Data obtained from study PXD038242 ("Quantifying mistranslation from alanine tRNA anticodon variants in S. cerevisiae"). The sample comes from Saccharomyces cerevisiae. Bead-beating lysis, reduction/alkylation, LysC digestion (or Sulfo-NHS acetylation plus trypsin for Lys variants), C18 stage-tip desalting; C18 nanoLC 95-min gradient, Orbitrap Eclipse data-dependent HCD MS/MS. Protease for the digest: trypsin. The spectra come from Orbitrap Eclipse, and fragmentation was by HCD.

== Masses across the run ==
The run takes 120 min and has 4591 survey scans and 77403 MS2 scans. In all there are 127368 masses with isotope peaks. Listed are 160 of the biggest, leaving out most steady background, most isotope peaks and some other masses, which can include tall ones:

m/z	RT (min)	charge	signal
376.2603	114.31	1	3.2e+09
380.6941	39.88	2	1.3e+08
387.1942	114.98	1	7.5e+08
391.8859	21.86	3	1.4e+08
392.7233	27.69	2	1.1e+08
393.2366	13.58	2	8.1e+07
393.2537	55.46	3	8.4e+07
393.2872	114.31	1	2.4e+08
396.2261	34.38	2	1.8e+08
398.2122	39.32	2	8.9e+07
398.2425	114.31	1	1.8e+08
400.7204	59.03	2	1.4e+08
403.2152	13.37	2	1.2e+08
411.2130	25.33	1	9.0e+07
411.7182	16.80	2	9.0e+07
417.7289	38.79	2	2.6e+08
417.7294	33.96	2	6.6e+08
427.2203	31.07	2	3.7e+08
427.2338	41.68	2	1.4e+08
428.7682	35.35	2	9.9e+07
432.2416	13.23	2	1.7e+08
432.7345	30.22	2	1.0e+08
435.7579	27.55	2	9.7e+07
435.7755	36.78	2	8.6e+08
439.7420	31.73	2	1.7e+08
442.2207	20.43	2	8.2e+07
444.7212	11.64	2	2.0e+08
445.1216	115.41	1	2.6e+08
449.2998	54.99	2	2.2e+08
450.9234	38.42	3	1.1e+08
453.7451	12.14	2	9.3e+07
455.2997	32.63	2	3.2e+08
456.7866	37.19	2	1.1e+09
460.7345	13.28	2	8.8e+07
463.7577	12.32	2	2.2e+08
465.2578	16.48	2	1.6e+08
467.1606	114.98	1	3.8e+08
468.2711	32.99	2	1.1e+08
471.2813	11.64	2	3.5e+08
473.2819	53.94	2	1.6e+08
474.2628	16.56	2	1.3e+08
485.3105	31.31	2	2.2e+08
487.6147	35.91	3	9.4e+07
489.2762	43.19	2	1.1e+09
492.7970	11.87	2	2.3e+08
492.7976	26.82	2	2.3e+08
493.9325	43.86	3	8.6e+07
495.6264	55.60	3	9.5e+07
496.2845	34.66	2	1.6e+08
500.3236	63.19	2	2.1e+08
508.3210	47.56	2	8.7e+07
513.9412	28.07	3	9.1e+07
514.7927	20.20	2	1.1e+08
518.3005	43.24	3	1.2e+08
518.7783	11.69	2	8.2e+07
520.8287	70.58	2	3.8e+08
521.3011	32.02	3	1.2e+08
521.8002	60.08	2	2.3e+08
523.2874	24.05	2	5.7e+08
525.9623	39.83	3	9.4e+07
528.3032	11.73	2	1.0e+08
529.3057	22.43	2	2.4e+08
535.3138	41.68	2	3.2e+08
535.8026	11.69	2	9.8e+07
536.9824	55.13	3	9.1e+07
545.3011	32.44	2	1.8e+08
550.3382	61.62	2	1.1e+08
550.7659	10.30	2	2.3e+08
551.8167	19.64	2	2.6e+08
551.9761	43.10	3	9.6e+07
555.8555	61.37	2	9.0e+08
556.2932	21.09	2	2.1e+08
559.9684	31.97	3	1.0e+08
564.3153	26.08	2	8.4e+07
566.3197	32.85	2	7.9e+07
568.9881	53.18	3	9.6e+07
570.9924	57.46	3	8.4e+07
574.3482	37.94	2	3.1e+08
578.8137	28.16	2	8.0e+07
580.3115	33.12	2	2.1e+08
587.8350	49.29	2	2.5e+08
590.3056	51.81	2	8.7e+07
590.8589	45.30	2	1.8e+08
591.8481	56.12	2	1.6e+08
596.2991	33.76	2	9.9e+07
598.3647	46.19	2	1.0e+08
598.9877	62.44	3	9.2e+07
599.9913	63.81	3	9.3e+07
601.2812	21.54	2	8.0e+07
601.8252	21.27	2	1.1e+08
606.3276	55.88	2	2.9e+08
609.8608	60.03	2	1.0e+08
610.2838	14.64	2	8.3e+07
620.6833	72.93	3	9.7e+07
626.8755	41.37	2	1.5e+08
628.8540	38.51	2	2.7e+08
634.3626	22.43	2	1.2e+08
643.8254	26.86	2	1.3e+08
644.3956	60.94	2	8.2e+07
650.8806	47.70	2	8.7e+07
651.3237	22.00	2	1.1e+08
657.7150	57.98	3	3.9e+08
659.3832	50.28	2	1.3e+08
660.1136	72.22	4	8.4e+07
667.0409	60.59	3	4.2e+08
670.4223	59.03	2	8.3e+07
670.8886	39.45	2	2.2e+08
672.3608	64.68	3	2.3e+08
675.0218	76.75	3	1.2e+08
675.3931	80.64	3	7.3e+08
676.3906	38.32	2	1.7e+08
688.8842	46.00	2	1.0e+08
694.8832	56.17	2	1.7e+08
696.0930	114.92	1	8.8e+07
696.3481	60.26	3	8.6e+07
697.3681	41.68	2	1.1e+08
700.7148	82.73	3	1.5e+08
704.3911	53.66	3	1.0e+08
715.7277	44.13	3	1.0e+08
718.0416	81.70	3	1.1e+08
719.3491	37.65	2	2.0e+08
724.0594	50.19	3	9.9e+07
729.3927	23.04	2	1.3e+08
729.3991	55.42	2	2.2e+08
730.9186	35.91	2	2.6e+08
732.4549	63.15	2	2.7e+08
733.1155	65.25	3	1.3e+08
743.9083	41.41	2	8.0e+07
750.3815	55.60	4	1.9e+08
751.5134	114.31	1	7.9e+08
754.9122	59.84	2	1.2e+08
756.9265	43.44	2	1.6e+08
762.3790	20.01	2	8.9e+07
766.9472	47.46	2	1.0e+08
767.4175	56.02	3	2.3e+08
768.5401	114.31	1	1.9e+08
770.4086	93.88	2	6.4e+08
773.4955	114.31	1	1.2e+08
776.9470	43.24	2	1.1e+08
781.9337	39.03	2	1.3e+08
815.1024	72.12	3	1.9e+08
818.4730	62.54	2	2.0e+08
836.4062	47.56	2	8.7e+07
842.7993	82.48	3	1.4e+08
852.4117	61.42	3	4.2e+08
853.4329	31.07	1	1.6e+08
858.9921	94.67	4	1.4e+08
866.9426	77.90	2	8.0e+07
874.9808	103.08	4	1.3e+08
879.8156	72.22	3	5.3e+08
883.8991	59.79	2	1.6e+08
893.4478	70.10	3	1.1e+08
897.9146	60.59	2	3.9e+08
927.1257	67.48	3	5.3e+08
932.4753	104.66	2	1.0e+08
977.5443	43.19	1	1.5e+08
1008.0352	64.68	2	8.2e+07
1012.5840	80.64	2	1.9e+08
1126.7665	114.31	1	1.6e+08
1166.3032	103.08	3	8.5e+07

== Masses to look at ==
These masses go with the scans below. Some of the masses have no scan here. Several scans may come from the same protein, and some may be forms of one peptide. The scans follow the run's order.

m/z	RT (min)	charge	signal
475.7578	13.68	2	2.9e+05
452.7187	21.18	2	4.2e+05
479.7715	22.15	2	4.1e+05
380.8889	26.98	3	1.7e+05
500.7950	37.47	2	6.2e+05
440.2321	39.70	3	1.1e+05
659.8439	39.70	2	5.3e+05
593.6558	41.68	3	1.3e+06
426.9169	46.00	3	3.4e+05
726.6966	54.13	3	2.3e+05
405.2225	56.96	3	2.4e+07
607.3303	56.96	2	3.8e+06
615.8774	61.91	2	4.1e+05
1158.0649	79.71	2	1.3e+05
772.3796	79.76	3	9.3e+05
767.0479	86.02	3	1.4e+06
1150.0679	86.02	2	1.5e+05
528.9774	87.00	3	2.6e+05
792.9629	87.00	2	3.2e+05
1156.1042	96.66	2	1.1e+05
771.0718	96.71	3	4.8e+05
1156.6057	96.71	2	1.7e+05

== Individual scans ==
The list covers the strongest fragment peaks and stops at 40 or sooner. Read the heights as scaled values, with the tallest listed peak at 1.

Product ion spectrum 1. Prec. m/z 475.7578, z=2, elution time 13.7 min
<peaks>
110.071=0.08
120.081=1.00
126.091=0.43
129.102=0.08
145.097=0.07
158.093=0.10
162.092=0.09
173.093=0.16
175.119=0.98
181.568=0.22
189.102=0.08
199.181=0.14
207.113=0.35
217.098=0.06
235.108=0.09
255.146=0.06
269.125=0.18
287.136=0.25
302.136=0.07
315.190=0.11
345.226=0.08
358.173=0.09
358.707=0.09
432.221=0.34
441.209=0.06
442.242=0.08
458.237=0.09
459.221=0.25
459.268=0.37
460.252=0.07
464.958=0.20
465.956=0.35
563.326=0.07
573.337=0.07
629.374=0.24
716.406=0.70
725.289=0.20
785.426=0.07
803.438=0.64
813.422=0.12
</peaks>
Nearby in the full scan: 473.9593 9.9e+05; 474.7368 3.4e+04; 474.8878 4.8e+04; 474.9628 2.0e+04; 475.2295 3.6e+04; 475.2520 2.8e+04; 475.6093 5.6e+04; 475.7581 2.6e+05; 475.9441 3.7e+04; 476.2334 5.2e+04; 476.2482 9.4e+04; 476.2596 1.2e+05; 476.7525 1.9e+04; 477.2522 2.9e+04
Putative IDs:
1. FSSK[Acetyl]NK[Acetyl]R	0.90
Protein: Transcriptional activator of sulfur metabolism MET4 (MET4, P32389)
Peak labels:
m/z 175.119: y1+
m/z 345.226: y2+
m/z 459.268: y3+
m/z 629.374: y4+
m/z 315.190: y4++
m/z 716.406: y5+
m/z 358.707: y5++
m/z 803.438: y6+
m/z 235.108: b2+
m/z 158.093: y1-NH3+
m/z 442.242: y3-NH3+
m/z 785.426: y6-H2O+
m/z 217.098: b2-H2O+
m/z 207.113: a2+
m/z 459.221: internal-SSK[Acetyl]N
m/z 120.081: immonium F
m/z 126.091: immonium K(ac)-NH3

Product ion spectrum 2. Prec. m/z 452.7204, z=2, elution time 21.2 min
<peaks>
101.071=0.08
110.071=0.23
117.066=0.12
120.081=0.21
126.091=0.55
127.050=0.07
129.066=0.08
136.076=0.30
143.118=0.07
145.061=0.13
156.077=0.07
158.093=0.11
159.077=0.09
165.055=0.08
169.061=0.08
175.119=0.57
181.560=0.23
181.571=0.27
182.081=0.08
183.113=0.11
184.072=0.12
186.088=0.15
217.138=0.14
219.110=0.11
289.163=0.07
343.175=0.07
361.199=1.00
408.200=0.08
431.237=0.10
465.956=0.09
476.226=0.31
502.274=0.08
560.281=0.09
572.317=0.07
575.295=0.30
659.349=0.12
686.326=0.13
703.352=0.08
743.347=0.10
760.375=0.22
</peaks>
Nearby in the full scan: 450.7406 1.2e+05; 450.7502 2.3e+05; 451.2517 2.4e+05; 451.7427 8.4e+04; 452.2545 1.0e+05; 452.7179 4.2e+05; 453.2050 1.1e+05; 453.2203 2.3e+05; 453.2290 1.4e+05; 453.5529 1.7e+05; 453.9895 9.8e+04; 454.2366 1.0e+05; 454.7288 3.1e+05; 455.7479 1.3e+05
Putative IDs:
1. GSGQVDWR	0.99
Protein: Glutathione hydrolase proenzyme (ECM38, Q05902)
Peak labels:
m/z 175.119: y1+
m/z 361.199: y2+
m/z 476.226: y3+
m/z 575.295: y4+
m/z 703.352: y5+
m/z 760.375: y6+
m/z 145.061: b2+
m/z 158.093: y1-NH3+
m/z 686.326: y5-NH3+
m/z 343.175: y5-H2O++
m/z 743.347: y6-NH3+
m/z 127.050: b2-H2O+
m/z 184.072: b3-H2O+
m/z 117.066: a2+
m/z 186.088: internal-GQ
m/z 101.071: immonium Q

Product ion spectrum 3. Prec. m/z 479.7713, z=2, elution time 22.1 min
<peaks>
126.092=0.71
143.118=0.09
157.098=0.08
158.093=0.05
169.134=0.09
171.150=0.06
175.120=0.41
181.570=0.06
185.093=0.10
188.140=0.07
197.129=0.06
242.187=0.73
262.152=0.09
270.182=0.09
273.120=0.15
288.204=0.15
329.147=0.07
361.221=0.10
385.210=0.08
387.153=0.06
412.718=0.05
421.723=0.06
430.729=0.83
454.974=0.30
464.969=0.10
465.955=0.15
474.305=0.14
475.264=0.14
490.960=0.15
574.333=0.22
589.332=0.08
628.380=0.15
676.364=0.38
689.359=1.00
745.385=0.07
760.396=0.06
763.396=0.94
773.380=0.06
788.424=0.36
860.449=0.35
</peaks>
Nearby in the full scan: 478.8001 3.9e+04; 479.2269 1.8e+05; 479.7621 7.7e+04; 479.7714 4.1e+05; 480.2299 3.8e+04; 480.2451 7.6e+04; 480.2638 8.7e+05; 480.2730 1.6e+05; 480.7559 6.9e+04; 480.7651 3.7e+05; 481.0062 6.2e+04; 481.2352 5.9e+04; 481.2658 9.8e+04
Putative IDs:
1. K[Acetyl]VDVNVSR	0.98
Protein: Glutamate--tRNA ligase, cytoplasmic (GUS1, P46655)
Peak labels:
m/z 175.120: y1+
m/z 262.152: y2+
m/z 361.221: y3+
m/z 475.264: y4+
m/z 574.333: y5+
m/z 689.359: y6+
m/z 788.424: y7+
m/z 270.182: b2+
m/z 385.210: b3+
m/z 158.093: y1-NH3+
m/z 143.118: a1+
m/z 242.187: a2+
m/z 329.147: internal-DVN
m/z 126.092: immonium K(ac)-NH3

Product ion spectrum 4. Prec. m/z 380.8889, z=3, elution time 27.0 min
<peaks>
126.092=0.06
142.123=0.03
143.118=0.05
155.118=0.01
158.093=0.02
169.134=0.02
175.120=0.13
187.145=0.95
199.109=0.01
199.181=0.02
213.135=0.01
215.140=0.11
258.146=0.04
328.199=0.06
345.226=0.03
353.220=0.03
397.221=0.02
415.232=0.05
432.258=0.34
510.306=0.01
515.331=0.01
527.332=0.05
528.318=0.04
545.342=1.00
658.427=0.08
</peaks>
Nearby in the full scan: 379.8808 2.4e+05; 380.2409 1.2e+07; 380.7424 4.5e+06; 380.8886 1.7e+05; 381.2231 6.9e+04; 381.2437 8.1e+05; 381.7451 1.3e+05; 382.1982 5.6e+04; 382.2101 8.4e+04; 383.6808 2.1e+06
Putative IDs:
1. RPLIGDVTNR	0.30
Protein: Transcriptional activator of sulfur metabolism MET4 (MET4, P32389), if the peptide is right
Peak labels:
m/z 175.120: y1+
m/z 158.093: y1-NH3+

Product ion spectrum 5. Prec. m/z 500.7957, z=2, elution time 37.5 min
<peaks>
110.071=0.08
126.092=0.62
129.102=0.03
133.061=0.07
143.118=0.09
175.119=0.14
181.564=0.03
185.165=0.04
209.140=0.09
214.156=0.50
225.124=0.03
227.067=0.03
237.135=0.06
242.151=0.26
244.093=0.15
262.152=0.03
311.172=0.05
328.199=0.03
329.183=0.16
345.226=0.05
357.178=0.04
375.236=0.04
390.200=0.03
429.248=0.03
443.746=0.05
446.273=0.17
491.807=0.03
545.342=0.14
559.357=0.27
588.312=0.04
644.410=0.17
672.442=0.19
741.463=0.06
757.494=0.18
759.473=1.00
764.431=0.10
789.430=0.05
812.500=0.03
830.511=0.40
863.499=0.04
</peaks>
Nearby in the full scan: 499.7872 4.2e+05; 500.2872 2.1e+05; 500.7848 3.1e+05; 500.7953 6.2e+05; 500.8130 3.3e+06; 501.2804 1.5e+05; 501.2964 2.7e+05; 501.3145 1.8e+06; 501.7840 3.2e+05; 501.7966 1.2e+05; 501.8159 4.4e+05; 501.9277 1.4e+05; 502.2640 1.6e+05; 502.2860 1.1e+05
Putative IDs:
1. DQLVK[Acetyl]LSR	0.99
Protein: RNA-binding protein RMD9, mitochondrial (RMD9, P53140)
Peak labels:
m/z 175.119: y1+
m/z 262.152: y2+
m/z 375.236: y3+
m/z 545.342: y4+
m/z 644.410: y5+
m/z 757.494: y6+
m/z 244.093: b2+
m/z 357.178: b3+
m/z 227.067: b2-NH3+
m/z 329.183: a3+
m/z 126.092: immonium K(ac)-NH3
m/z 143.118: immonium K(ac)

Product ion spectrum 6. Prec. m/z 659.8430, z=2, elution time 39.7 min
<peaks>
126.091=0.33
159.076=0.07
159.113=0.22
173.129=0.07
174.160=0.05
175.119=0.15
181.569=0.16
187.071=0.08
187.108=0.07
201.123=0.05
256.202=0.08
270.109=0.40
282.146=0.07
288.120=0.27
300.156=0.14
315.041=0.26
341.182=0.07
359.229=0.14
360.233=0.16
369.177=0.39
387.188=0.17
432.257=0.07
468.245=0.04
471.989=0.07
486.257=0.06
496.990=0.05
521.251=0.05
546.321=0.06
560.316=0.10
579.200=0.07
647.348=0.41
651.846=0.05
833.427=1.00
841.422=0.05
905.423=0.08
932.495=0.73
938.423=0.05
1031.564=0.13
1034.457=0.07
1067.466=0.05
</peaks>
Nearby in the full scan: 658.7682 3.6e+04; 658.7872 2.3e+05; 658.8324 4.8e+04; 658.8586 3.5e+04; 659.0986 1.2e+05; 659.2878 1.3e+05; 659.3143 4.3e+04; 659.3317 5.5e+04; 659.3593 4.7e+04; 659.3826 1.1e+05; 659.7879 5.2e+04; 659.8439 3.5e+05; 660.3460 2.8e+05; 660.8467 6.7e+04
Putative IDs:
1. DATVVWSQSK[Acetyl]R	0.99
Protein: RNA-binding protein RMD9, mitochondrial (RMD9, P53140)
Peak labels:
m/z 175.119: y1+
m/z 432.257: y3+
m/z 560.316: y4+
m/z 647.348: y5+
m/z 833.427: y6+
m/z 932.495: y7+
m/z 1031.564: y8+
m/z 187.071: b2+
m/z 288.120: b3+
m/z 387.188: b4+
m/z 486.257: b5+
m/z 270.109: b3-H2O+
m/z 369.177: b4-H2O+
m/z 468.245: b5-H2O+
m/z 159.076: a2+
m/z 173.129: internal-TV-CO
m/z 201.123: internal-TV
m/z 126.091: immonium K(ac)-NH3

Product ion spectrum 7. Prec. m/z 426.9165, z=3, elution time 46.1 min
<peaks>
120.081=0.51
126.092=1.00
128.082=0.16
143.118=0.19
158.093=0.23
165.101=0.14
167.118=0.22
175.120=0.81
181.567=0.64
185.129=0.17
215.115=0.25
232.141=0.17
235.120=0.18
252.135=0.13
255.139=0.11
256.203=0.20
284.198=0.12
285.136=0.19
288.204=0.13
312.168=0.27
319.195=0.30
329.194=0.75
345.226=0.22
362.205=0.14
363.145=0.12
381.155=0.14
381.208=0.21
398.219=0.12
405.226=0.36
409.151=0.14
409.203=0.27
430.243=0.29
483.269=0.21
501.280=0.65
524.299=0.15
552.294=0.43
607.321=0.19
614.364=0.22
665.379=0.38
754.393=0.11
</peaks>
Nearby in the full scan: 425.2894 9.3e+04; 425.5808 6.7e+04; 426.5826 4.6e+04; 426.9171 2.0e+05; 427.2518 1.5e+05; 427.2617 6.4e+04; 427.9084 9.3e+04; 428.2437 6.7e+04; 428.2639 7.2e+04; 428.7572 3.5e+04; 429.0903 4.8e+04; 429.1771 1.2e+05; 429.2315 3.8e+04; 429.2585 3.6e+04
Putative IDs:
1. K[Acetyl]PHFIIATPGR	0.95
Protein: ATP-dependent RNA helicase DBP8 (DBP8, P38719)
Peak labels:
m/z 175.120: y1+
m/z 232.141: y2+
m/z 329.194: y3+
m/z 165.101: y3++
m/z 430.243: y4+
m/z 501.280: y5+
m/z 614.364: y6+
m/z 405.226: b3+
m/z 552.294: b4+
m/z 665.379: b5+
m/z 524.299: b9++
m/z 158.093: y1-NH3+
m/z 215.115: y2-NH3+
m/z 312.168: y3-NH3+
m/z 483.269: y5-H2O+
m/z 143.118: a1+
m/z 185.129: internal-IA
m/z 235.120: internal-PH
m/z 285.136: internal-HF
m/z 398.219: internal-HFI
m/z 120.081: immonium F
m/z 126.092: immonium K(ac)-NH3

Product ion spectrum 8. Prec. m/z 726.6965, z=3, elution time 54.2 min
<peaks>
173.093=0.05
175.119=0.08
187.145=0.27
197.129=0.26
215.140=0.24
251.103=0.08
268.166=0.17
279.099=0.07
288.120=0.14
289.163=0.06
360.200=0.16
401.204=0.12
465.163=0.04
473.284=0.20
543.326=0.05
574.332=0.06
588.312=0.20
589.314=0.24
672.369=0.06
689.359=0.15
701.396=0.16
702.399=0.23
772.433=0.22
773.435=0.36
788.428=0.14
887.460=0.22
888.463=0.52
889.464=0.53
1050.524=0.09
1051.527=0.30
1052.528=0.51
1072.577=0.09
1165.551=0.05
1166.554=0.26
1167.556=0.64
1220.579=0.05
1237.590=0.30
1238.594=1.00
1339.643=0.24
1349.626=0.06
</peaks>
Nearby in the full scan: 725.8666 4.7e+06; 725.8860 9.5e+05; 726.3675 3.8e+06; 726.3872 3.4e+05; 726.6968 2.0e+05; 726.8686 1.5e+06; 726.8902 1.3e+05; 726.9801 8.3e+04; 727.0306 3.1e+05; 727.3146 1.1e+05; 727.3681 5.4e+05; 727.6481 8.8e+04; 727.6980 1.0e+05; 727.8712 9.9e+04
Putative IDs:
1. SNGM[Oxidation]C[Carbamidomethyl]GSIIK[Acetyl]NK[Acetyl]VDVNVSR	0.25
Protein: Glutamate--tRNA ligase, cytoplasmic (GUS1, P46655), if the peptide is right
Peak labels:
m/z 175.119: y1+
m/z 574.332: y5+
m/z 689.359: y6+
m/z 788.428: y7+
m/z 1072.577: y9+

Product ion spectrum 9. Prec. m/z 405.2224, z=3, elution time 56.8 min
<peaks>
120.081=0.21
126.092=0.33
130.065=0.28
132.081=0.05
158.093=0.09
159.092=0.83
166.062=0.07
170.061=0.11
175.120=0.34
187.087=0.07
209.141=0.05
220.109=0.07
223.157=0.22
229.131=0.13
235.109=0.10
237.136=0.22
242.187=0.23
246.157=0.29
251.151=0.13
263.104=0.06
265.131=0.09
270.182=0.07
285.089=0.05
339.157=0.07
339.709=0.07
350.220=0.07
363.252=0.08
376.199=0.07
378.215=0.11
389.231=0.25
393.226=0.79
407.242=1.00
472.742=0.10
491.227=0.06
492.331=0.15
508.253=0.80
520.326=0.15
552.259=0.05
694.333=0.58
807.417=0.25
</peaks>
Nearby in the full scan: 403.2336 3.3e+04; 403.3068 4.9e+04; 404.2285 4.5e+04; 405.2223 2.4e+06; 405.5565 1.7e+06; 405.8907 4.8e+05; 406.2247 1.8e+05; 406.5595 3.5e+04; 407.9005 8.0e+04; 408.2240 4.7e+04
Putative IDs:
1. K[Acetyl]VHIWDFAR	0.98
Protein: Glutamate--tRNA ligase, cytoplasmic (GUS1, P46655)
Peak labels:
m/z 175.120: y1+
m/z 246.157: y2+
m/z 393.226: y3+
m/z 508.253: y4+
m/z 694.333: y5+
m/z 807.417: y6+
m/z 472.742: y7++
m/z 270.182: b2+
m/z 407.242: b3+
m/z 520.326: b4+
m/z 158.093: y1-NH3+
m/z 229.131: y2-NH3+
m/z 376.199: y3-NH3+
m/z 491.227: y4-NH3+
m/z 339.157: y5-NH3++
m/z 389.231: b3-H2O+
m/z 242.187: a2+
m/z 492.331: a4+
m/z 209.141: internal-VH-CO
m/z 223.157: internal-HI-CO
m/z 235.109: internal-DF-CO
m/z 237.136: internal-VH
m/z 251.151: internal-HI
m/z 263.104: internal-DF
m/z 350.220: internal-VHI
m/z 552.259: internal-HIWD
m/z 120.081: immonium F
m/z 126.092: immonium K(ac)-NH3
m/z 159.092: immonium W

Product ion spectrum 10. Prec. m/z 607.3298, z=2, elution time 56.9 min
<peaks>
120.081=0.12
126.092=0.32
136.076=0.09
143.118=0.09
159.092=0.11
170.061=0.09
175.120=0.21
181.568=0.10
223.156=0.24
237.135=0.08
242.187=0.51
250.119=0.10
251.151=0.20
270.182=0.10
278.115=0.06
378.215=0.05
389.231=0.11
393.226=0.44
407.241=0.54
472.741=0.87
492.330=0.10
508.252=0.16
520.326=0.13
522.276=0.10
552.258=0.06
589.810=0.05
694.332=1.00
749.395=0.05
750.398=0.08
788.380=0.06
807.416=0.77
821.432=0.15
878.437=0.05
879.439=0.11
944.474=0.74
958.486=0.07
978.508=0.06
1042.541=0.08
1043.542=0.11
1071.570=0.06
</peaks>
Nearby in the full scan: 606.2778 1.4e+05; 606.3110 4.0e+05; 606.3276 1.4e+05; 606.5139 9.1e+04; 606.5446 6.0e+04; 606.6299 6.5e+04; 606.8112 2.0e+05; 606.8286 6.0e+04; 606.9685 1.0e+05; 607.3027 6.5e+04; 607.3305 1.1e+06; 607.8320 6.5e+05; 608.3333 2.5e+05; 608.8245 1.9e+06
Same neutral mass as scan 9, in a different charge state and at about the same time. Shared peaks include scan 9's b3+, b4+, y1+, y3+, y4+, y5+, y6+ and y7++.
Putative IDs:
1. K[Acetyl]VHIWDFAR	0.99
Protein: Glutamate--tRNA ligase, cytoplasmic (GUS1, P46655)
Peak labels:
m/z 175.120: y1+
m/z 393.226: y3+
m/z 508.252: y4+
m/z 694.332: y5+
m/z 807.416: y6+
m/z 944.474: y7+
m/z 472.741: y7++
m/z 1043.542: y8+
m/z 522.276: y8++
m/z 270.182: b2+
m/z 407.241: b3+
m/z 520.326: b4+
m/z 821.432: b6+
m/z 389.231: b3-H2O+
m/z 143.118: a1+
m/z 242.187: a2+
m/z 492.330: a4+
m/z 223.156: internal-HI-CO
m/z 237.135: internal-VH
m/z 251.151: internal-HI
m/z 552.258: internal-HIWD
m/z 120.081: immonium F
m/z 126.092: immonium K(ac)-NH3
m/z 159.092: immonium W

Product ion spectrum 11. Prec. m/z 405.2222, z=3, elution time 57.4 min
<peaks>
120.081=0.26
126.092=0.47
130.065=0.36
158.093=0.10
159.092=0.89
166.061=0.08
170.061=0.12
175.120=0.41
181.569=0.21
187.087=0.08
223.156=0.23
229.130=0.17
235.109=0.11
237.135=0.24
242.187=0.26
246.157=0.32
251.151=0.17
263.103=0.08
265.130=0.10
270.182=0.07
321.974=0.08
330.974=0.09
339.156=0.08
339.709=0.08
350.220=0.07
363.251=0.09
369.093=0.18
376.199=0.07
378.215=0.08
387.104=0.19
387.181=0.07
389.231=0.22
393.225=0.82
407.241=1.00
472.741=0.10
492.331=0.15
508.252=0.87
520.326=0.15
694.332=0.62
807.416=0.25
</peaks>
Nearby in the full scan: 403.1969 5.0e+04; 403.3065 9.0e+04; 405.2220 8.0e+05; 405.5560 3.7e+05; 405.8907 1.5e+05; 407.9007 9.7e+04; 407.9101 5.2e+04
Same neutral mass as scan 10, at another charge. The peaks in common include scan 10's b3+, b4+, y1+, y3+, y4+, y5+, y6+ and y7++.
Putative IDs:
1. K[Acetyl]VHIWDFAR	0.98
Protein: Glutamate--tRNA ligase, cytoplasmic (GUS1, P46655)
Peak labels:
m/z 175.120: y1+
m/z 246.157: y2+
m/z 393.225: y3+
m/z 508.252: y4+
m/z 694.332: y5+
m/z 807.416: y6+
m/z 472.741: y7++
m/z 270.182: b2+
m/z 407.241: b3+
m/z 520.326: b4+
m/z 158.093: y1-NH3+
m/z 229.130: y2-NH3+
m/z 376.199: y3-NH3+
m/z 339.156: y5-NH3++
m/z 389.231: b3-H2O+
m/z 242.187: a2+
m/z 492.331: a4+
m/z 223.156: internal-HI-CO
m/z 235.109: internal-DF-CO
m/z 237.135: internal-VH
m/z 251.151: internal-HI
m/z 263.103: internal-DF
m/z 350.220: internal-VHI
m/z 120.081: immonium F
m/z 126.092: immonium K(ac)-NH3
m/z 159.092: immonium W

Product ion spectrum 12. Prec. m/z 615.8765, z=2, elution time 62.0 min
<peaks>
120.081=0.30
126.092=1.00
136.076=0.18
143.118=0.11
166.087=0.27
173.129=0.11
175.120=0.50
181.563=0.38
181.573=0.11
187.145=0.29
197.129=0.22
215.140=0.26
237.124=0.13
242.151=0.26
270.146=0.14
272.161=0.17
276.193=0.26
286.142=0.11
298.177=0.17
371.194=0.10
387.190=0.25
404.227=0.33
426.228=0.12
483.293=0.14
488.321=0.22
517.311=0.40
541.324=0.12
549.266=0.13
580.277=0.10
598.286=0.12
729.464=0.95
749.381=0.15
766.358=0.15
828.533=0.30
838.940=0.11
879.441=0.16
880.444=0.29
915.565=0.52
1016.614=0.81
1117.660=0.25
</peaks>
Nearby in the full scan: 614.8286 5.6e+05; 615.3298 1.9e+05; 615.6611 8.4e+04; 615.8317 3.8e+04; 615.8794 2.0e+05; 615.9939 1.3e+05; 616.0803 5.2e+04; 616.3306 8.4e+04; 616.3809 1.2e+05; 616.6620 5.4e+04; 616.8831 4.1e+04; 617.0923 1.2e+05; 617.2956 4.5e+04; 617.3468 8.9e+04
Putative IDs:
1. ITTSVLQTIVR	0.99
Protein: Glutathione hydrolase proenzyme (ECM38, Q05902)
Peak labels:
m/z 175.120: y1+
m/z 488.321: y4+
m/z 729.464: y6+
m/z 828.533: y7+
m/z 915.565: y8+
m/z 1016.614: y9+
m/z 1117.660: y10+
m/z 215.140: b2+
m/z 197.129: b2-H2O+
m/z 298.177: b3-H2O+
m/z 187.145: a2+
m/z 242.151: internal-LQ

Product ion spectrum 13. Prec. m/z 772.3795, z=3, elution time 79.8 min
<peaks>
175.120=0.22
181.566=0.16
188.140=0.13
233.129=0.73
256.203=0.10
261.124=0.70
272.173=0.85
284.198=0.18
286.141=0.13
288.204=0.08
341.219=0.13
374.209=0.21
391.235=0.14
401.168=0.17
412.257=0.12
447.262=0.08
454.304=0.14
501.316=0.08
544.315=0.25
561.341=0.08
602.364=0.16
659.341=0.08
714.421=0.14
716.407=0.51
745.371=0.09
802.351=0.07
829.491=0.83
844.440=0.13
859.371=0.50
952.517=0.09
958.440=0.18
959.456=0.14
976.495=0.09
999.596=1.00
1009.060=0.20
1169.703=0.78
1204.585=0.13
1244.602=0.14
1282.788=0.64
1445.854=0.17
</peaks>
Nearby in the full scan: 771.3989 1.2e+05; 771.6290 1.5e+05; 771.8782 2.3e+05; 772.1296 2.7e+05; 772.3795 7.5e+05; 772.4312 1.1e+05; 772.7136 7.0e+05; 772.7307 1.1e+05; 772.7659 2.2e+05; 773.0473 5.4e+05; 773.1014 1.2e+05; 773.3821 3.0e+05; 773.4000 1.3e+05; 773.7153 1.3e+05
Putative IDs:
1. K[Acetyl]LQWM[Oxidation]VDK[Acetyl]DLVGNWDDPR	0.85
Protein: Glutamate--tRNA ligase, cytoplasmic (GUS1, P46655)
Peak labels:
m/z 175.120: y1+
m/z 272.173: y2+
m/z 802.351: y6+
m/z 859.371: y7+
m/z 958.440: y8+
m/z 284.198: b2+
m/z 412.257: b3+
m/z 745.371: b5+
m/z 844.440: b6+
m/z 1244.602: b9+
m/z 256.203: a2+
m/z 401.168: internal-DK[Acetyl]D

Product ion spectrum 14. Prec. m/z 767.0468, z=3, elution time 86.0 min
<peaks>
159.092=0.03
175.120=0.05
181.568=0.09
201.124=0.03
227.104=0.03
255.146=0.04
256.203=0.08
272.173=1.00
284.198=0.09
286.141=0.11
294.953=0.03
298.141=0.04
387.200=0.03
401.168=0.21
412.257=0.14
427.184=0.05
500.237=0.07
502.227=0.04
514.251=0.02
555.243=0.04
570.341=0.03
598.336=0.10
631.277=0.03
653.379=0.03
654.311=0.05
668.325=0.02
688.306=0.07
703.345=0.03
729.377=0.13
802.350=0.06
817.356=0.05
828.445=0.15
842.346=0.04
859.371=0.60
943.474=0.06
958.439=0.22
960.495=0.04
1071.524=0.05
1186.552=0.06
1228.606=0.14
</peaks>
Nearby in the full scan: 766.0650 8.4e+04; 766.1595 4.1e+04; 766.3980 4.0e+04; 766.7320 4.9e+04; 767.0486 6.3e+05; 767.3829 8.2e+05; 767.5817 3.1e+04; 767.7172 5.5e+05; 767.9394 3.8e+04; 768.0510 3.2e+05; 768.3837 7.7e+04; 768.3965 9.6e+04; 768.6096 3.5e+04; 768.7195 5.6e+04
Compared with scan 13, this peptide measures about 16.00 Da lighter. Shared peaks include that scan's b2+, b3+, y1+, y2+, y6+, y7+ and y8+. Moved by the same mass: that scan's b5+ to 729.377, b6+ to 828.445, b9+ to 1228.606.
Putative IDs:
1. K[Acetyl]LQWMVDK[Acetyl]DLVGNWDDPR	0.85
Protein: Glutamate--tRNA ligase, cytoplasmic (GUS1, P46655)
Peak labels:
m/z 175.120: y1+
m/z 272.173: y2+
m/z 387.200: y3+
m/z 502.227: y4+
m/z 688.306: y5+
m/z 802.350: y6+
m/z 859.371: y7+
m/z 958.439: y8+
m/z 1071.524: y9+
m/z 1186.552: y10+
m/z 284.198: b2+
m/z 412.257: b3+
m/z 598.336: b4+
m/z 729.377: b5+
m/z 828.445: b6+
m/z 943.474: b7+
m/z 1228.606: b9+
m/z 255.146: y2-NH3+
m/z 842.346: y7-NH3+
m/z 256.203: a2+
m/z 570.341: a4+
m/z 286.141: internal-DK[Acetyl]
m/z 401.168: internal-DK[Acetyl]D
m/z 500.237: internal-VDK[Acetyl]D
m/z 514.251: internal-DK[Acetyl]DL
m/z 159.092: immonium W

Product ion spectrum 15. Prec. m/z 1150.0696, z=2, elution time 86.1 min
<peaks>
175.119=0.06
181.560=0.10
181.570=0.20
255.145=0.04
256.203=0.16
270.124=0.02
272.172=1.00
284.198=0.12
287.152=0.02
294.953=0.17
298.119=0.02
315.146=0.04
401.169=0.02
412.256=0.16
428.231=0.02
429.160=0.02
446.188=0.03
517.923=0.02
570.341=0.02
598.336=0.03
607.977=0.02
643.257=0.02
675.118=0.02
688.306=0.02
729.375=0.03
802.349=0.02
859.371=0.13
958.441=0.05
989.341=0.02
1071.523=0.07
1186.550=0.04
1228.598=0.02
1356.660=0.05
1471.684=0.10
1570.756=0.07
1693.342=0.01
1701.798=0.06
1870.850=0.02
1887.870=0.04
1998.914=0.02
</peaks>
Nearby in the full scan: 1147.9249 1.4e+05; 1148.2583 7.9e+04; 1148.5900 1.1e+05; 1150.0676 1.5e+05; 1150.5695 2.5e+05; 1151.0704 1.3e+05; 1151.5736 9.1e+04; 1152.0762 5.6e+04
Same neutral mass as scan 14, at another charge and at about the same time. Shared peaks include that scan's y1+, y2+, y5+, y6+, y7+, y8+, y9+ and y10+.
Putative IDs:
1. K[Acetyl]LQWMVDK[Acetyl]DLVGNWDDPR	0.90
Protein: Glutamate--tRNA ligase, cytoplasmic (GUS1, P46655)
Peak labels:
m/z 175.119: y1+
m/z 272.172: y2+
m/z 688.306: y5+
m/z 802.349: y6+
m/z 859.371: y7+
m/z 958.441: y8+
m/z 1071.523: y9+
m/z 1186.550: y10+
m/z 1356.660: y11+
m/z 1471.684: y12+
m/z 1570.756: y13+
m/z 1701.798: y14+
m/z 1887.870: y15+
m/z 284.198: b2+
m/z 412.256: b3+
m/z 598.336: b4+
m/z 729.375: b5+
m/z 1228.598: b9+
m/z 255.145: y2-NH3+
m/z 1870.850: y15-NH3+
m/z 1998.914: y16-NH3+
m/z 256.203: a2+
m/z 570.341: a4+
m/z 287.152: internal-QW-CO
m/z 315.146: internal-QW
m/z 401.169: internal-DK[Acetyl]D
m/z 428.231: internal-LQW
m/z 446.188: internal-QWM

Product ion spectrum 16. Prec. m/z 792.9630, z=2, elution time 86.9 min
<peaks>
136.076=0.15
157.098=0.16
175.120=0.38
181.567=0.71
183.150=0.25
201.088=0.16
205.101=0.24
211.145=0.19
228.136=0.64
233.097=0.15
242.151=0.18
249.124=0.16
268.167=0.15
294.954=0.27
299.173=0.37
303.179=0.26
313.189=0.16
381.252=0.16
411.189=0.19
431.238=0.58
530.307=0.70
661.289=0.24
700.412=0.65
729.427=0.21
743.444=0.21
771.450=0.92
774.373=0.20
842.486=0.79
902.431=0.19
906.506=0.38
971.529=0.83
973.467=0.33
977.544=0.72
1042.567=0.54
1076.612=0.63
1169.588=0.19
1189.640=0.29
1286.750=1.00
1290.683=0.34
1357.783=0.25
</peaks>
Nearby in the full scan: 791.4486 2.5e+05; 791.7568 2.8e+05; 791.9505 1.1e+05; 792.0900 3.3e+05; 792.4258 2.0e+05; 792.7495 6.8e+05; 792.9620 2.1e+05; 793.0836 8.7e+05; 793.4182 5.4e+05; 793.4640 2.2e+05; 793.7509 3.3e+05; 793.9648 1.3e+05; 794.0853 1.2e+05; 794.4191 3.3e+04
Putative IDs:
1. GK[Acetyl]APIVAYAELIAAR	0.90
2. [Acetyl]-GKAPIVAYAELIAAR	0.05
Protein: Glutamate--tRNA ligase, cytoplasmic (GUS1, P46655)
Peak labels, assuming the first:
m/z 175.120: y1+
m/z 743.444: y7+
m/z 906.506: y8+
m/z 977.544: y9+
m/z 1076.612: y10+
m/z 1286.750: y12+
m/z 1357.783: y13+
m/z 228.136: b2+
m/z 299.173: b3+
m/z 842.486: b8+
m/z 1042.567: b10+
m/z 183.150: internal-PI-CO
m/z 201.088: internal-AE
m/z 211.145: internal-PI
m/z 242.151: internal-K[Acetyl]A
m/z 381.252: internal-APIV
m/z 136.076: immonium Y

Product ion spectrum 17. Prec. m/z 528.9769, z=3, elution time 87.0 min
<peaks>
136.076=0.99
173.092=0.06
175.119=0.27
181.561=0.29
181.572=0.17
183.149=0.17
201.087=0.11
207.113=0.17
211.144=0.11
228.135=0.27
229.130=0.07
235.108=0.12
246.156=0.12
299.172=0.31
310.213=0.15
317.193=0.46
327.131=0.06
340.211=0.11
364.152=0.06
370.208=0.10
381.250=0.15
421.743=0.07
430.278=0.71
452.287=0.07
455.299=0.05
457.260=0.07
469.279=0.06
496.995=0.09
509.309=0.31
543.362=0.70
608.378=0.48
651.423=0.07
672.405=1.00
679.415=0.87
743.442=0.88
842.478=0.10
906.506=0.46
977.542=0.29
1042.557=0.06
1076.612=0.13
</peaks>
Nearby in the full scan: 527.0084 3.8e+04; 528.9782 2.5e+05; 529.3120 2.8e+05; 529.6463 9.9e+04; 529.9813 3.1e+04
The same neutral mass as scan 16, in a different charge state and at about the same time. Recurring here: that scan's b3+, b8+, b10+, y1+, y7+, y8+, y9+ and y10+.
Putative IDs:
1. GK[Acetyl]APIVAYAELIAAR	0.85
2. [Acetyl]-GKAPIVAYAELIAAR	0.10
Protein: Glutamate--tRNA ligase, cytoplasmic (GUS1, P46655)
Peak labels, assuming the first:
m/z 175.119: y1+
m/z 246.156: y2+
m/z 317.193: y3+
m/z 430.278: y4+
m/z 543.362: y5+
m/z 672.405: y6+
m/z 743.442: y7+
m/z 906.506: y8+
m/z 977.542: y9+
m/z 1076.612: y10+
m/z 228.135: b2+
m/z 299.172: b3+
m/z 509.309: b5+
m/z 608.378: b6+
m/z 679.415: b7+
m/z 340.211: b7++
m/z 842.478: b8+
m/z 421.743: b8++
m/z 457.260: b9++
m/z 1042.557: b10+
m/z 229.130: y2-NH3+
m/z 651.423: a7+
m/z 173.092: internal-AE-CO
m/z 183.149: internal-PI-CO
m/z 201.087: internal-AE
m/z 207.113: internal-AY-CO
m/z 211.144: internal-PI
m/z 235.108: internal-AY
m/z 310.213: internal-PIV
m/z 364.152: internal-YAE
m/z 381.250: internal-APIV
m/z 452.287: internal-K[Acetyl]API
m/z 136.076: immonium Y

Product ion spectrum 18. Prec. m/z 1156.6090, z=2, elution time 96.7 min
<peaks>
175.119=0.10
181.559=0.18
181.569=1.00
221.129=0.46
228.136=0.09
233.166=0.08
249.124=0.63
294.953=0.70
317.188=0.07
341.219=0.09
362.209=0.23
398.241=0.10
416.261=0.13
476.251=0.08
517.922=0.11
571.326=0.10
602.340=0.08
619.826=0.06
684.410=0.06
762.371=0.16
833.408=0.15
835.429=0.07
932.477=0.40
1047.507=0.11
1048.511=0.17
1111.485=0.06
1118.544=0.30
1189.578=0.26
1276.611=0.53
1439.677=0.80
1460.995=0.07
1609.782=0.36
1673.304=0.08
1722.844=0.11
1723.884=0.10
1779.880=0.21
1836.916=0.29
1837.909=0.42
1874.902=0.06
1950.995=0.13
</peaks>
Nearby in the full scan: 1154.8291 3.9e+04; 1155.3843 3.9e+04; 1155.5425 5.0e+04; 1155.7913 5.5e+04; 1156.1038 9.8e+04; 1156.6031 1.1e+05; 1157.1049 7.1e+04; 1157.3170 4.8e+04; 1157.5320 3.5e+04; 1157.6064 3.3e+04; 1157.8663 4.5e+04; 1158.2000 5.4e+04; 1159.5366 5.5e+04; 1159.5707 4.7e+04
Putative IDs:
1. TFILGGLK[Acetyl]YSAADVAC[Carbamidomethyl]WGALR with an M+1 precursor	0.99
Protein: Glutamate--tRNA ligase, cytoplasmic (GUS1, P46655)
Peak labels:
m/z 175.119: y1+
m/z 416.261: y4+
m/z 602.340: y5+
m/z 762.371: y6+
m/z 833.408: y7+
m/z 932.477: y8+
m/z 1047.507: y9+
m/z 1118.544: y10+
m/z 1189.578: y11+
m/z 1276.611: y12+
m/z 1439.677: y13+
m/z 1609.782: y14+
m/z 1779.880: y16+
m/z 1836.916: y17+
m/z 249.124: b2+
m/z 362.209: b3+
m/z 571.326: b6-H2O+
m/z 684.410: b7-H2O+
m/z 221.129: a2+
m/z 228.136: internal-LGG
m/z 341.219: internal-GLK[Acetyl]
m/z 398.241: internal-GGLK[Acetyl]
m/z 1048.511: y9+ isotope
m/z 1837.909: y17+ isotope

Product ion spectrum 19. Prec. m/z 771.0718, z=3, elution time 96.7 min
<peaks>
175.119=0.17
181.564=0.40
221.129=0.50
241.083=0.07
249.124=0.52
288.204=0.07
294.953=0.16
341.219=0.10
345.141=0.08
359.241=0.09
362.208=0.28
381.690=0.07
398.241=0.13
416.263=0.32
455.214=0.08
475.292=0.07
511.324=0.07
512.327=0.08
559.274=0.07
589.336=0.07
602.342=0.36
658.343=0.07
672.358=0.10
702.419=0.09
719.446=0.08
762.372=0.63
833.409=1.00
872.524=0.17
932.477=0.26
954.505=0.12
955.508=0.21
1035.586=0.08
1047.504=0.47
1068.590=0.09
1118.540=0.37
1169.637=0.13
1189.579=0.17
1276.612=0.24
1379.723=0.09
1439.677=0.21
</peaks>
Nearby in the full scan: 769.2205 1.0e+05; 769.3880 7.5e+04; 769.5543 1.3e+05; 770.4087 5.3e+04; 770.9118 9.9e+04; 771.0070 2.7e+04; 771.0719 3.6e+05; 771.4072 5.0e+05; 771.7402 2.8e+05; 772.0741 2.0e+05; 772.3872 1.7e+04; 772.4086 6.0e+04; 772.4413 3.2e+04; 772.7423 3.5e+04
Putative IDs:
1. TFILGGLK[Acetyl]YSAADVAC[Carbamidomethyl]WGALR	0.99
Protein: Glutamate--tRNA ligase, cytoplasmic (GUS1, P46655)
Peak labels:
m/z 175.119: y1+
m/z 288.204: y2+
m/z 359.241: y3+
m/z 416.263: y4+
m/z 602.342: y5+
m/z 762.372: y6+
m/z 381.690: y6++
m/z 833.409: y7+
m/z 932.477: y8+
m/z 1047.504: y9+
m/z 1118.540: y10+
m/z 1189.579: y11+
m/z 1276.612: y12+
m/z 1439.677: y13+
m/z 249.124: b2+
m/z 362.208: b3+
m/z 475.292: b4+
m/z 589.336: b6+
m/z 702.419: b7+
m/z 872.524: b8+
m/z 1035.586: b9+
m/z 1379.723: b13+
m/z 221.129: a2+
m/z 341.219: internal-GLK[Acetyl]
m/z 345.141: internal-SAAD
m/z 398.241: internal-GGLK[Acetyl]

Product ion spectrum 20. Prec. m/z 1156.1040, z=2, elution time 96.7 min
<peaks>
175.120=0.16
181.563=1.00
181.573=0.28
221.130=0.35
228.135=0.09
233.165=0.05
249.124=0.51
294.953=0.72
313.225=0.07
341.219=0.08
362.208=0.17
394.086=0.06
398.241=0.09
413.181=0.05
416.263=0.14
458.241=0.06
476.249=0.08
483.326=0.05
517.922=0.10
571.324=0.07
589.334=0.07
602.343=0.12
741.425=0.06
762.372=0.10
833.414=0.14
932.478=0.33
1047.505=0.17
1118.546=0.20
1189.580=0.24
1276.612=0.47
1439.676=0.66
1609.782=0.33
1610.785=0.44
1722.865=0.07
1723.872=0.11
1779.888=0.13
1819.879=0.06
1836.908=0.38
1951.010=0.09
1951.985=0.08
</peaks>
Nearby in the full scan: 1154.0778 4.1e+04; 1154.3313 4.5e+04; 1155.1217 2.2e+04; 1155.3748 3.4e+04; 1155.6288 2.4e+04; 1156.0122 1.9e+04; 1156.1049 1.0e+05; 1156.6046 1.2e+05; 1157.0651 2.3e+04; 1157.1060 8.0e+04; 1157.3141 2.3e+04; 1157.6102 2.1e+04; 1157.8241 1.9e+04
Same neutral mass as scan 19, in a different charge state and at about the same time. The peaks in common include scan 19's y6+, y7+, y8+, y9+, y10+, y11+, y12+ and y13+.
Putative IDs:
1. TFILGGLK[Acetyl]YSAADVAC[Carbamidomethyl]WGALR	0.99
Protein: Glutamate--tRNA ligase, cytoplasmic (GUS1, P46655)
Peak labels:
m/z 175.120: y1+
m/z 416.263: y4+
m/z 602.343: y5+
m/z 762.372: y6+
m/z 833.414: y7+
m/z 932.478: y8+
m/z 1047.505: y9+
m/z 1118.546: y10+
m/z 1189.580: y11+
m/z 1276.612: y12+
m/z 1439.676: y13+
m/z 1609.782: y14+
m/z 1722.865: y15+
m/z 1779.888: y16+
m/z 1836.908: y17+
m/z 249.124: b2+
m/z 362.208: b3+
m/z 589.334: b6+
m/z 1819.879: y17-NH3+
m/z 571.324: b6-H2O+
m/z 221.130: a2+
m/z 228.135: internal-LGG
m/z 341.219: internal-GLK[Acetyl]
m/z 398.241: internal-GGLK[Acetyl]
m/z 1610.785: y14+ isotope
m/z 1723.872: y15+ isotope

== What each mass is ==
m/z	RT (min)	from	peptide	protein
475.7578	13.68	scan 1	FSSK[Acetyl]NK[Acetyl]R	MET4
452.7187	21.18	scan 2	GSGQVDWR	ECM38
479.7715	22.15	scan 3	K[Acetyl]VDVNVSR	GUS1
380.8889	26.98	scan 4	RPLIGDVTNR (only a guess)	MET4, if the peptide is right
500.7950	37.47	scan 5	DQLVK[Acetyl]LSR	RMD9
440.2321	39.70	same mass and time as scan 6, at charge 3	DATVVWSQSK[Acetyl]R	RMD9
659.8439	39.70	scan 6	DATVVWSQSK[Acetyl]R	RMD9
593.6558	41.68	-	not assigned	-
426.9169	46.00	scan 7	K[Acetyl]PHFIIATPGR	DBP8
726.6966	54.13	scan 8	SNGM[Oxidation]C[Carbamidomethyl]GSIIK[Acetyl]NK[Acetyl]VDVNVSR (only a guess)	GUS1, if the peptide is right
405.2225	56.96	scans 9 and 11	K[Acetyl]VHIWDFAR	GUS1
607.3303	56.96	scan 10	K[Acetyl]VHIWDFAR	GUS1
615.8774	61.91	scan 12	ITTSVLQTIVR	ECM38
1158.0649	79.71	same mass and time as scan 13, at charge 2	K[Acetyl]LQWM[Oxidation]VDK[Acetyl]DLVGNWDDPR	GUS1
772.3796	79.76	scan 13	K[Acetyl]LQWM[Oxidation]VDK[Acetyl]DLVGNWDDPR	GUS1
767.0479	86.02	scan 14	K[Acetyl]LQWMVDK[Acetyl]DLVGNWDDPR	GUS1
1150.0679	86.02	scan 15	K[Acetyl]LQWMVDK[Acetyl]DLVGNWDDPR	GUS1
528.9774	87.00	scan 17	GK[Acetyl]APIVAYAELIAAR (site uncertain)	GUS1
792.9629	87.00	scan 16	GK[Acetyl]APIVAYAELIAAR (site uncertain)	GUS1
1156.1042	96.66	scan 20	TFILGGLK[Acetyl]YSAADVAC[Carbamidomethyl]WGALR	GUS1
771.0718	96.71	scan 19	TFILGGLK[Acetyl]YSAADVAC[Carbamidomethyl]WGALR	GUS1
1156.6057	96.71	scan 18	TFILGGLK[Acetyl]YSAADVAC[Carbamidomethyl]WGALR with an M+1 precursor	GUS1

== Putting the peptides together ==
- Scans 2 and 12: 2 peptides of Glutathione hydrolase proenzyme (ECM38, Q05902). These scans cover residues 220-227 and 566-576 of its 660 residues.
- Scans 3, 9, 10, 11, 13, 14, 15, 16, 17, 18, 19 and 20: 5 peptides of Glutamate--tRNA ligase, cytoplasmic (GUS1, P46655). These scans cover residues 9-23, 109-129, 141-148, 422-430 and 442-459 of its 708 residues. Scan 8 may belong here too.
- Scans 5 and 6: 2 peptides of RNA-binding protein RMD9, mitochondrial (RMD9, P53140). These scans cover residues 167-174 and 529-539 of its 646 residues.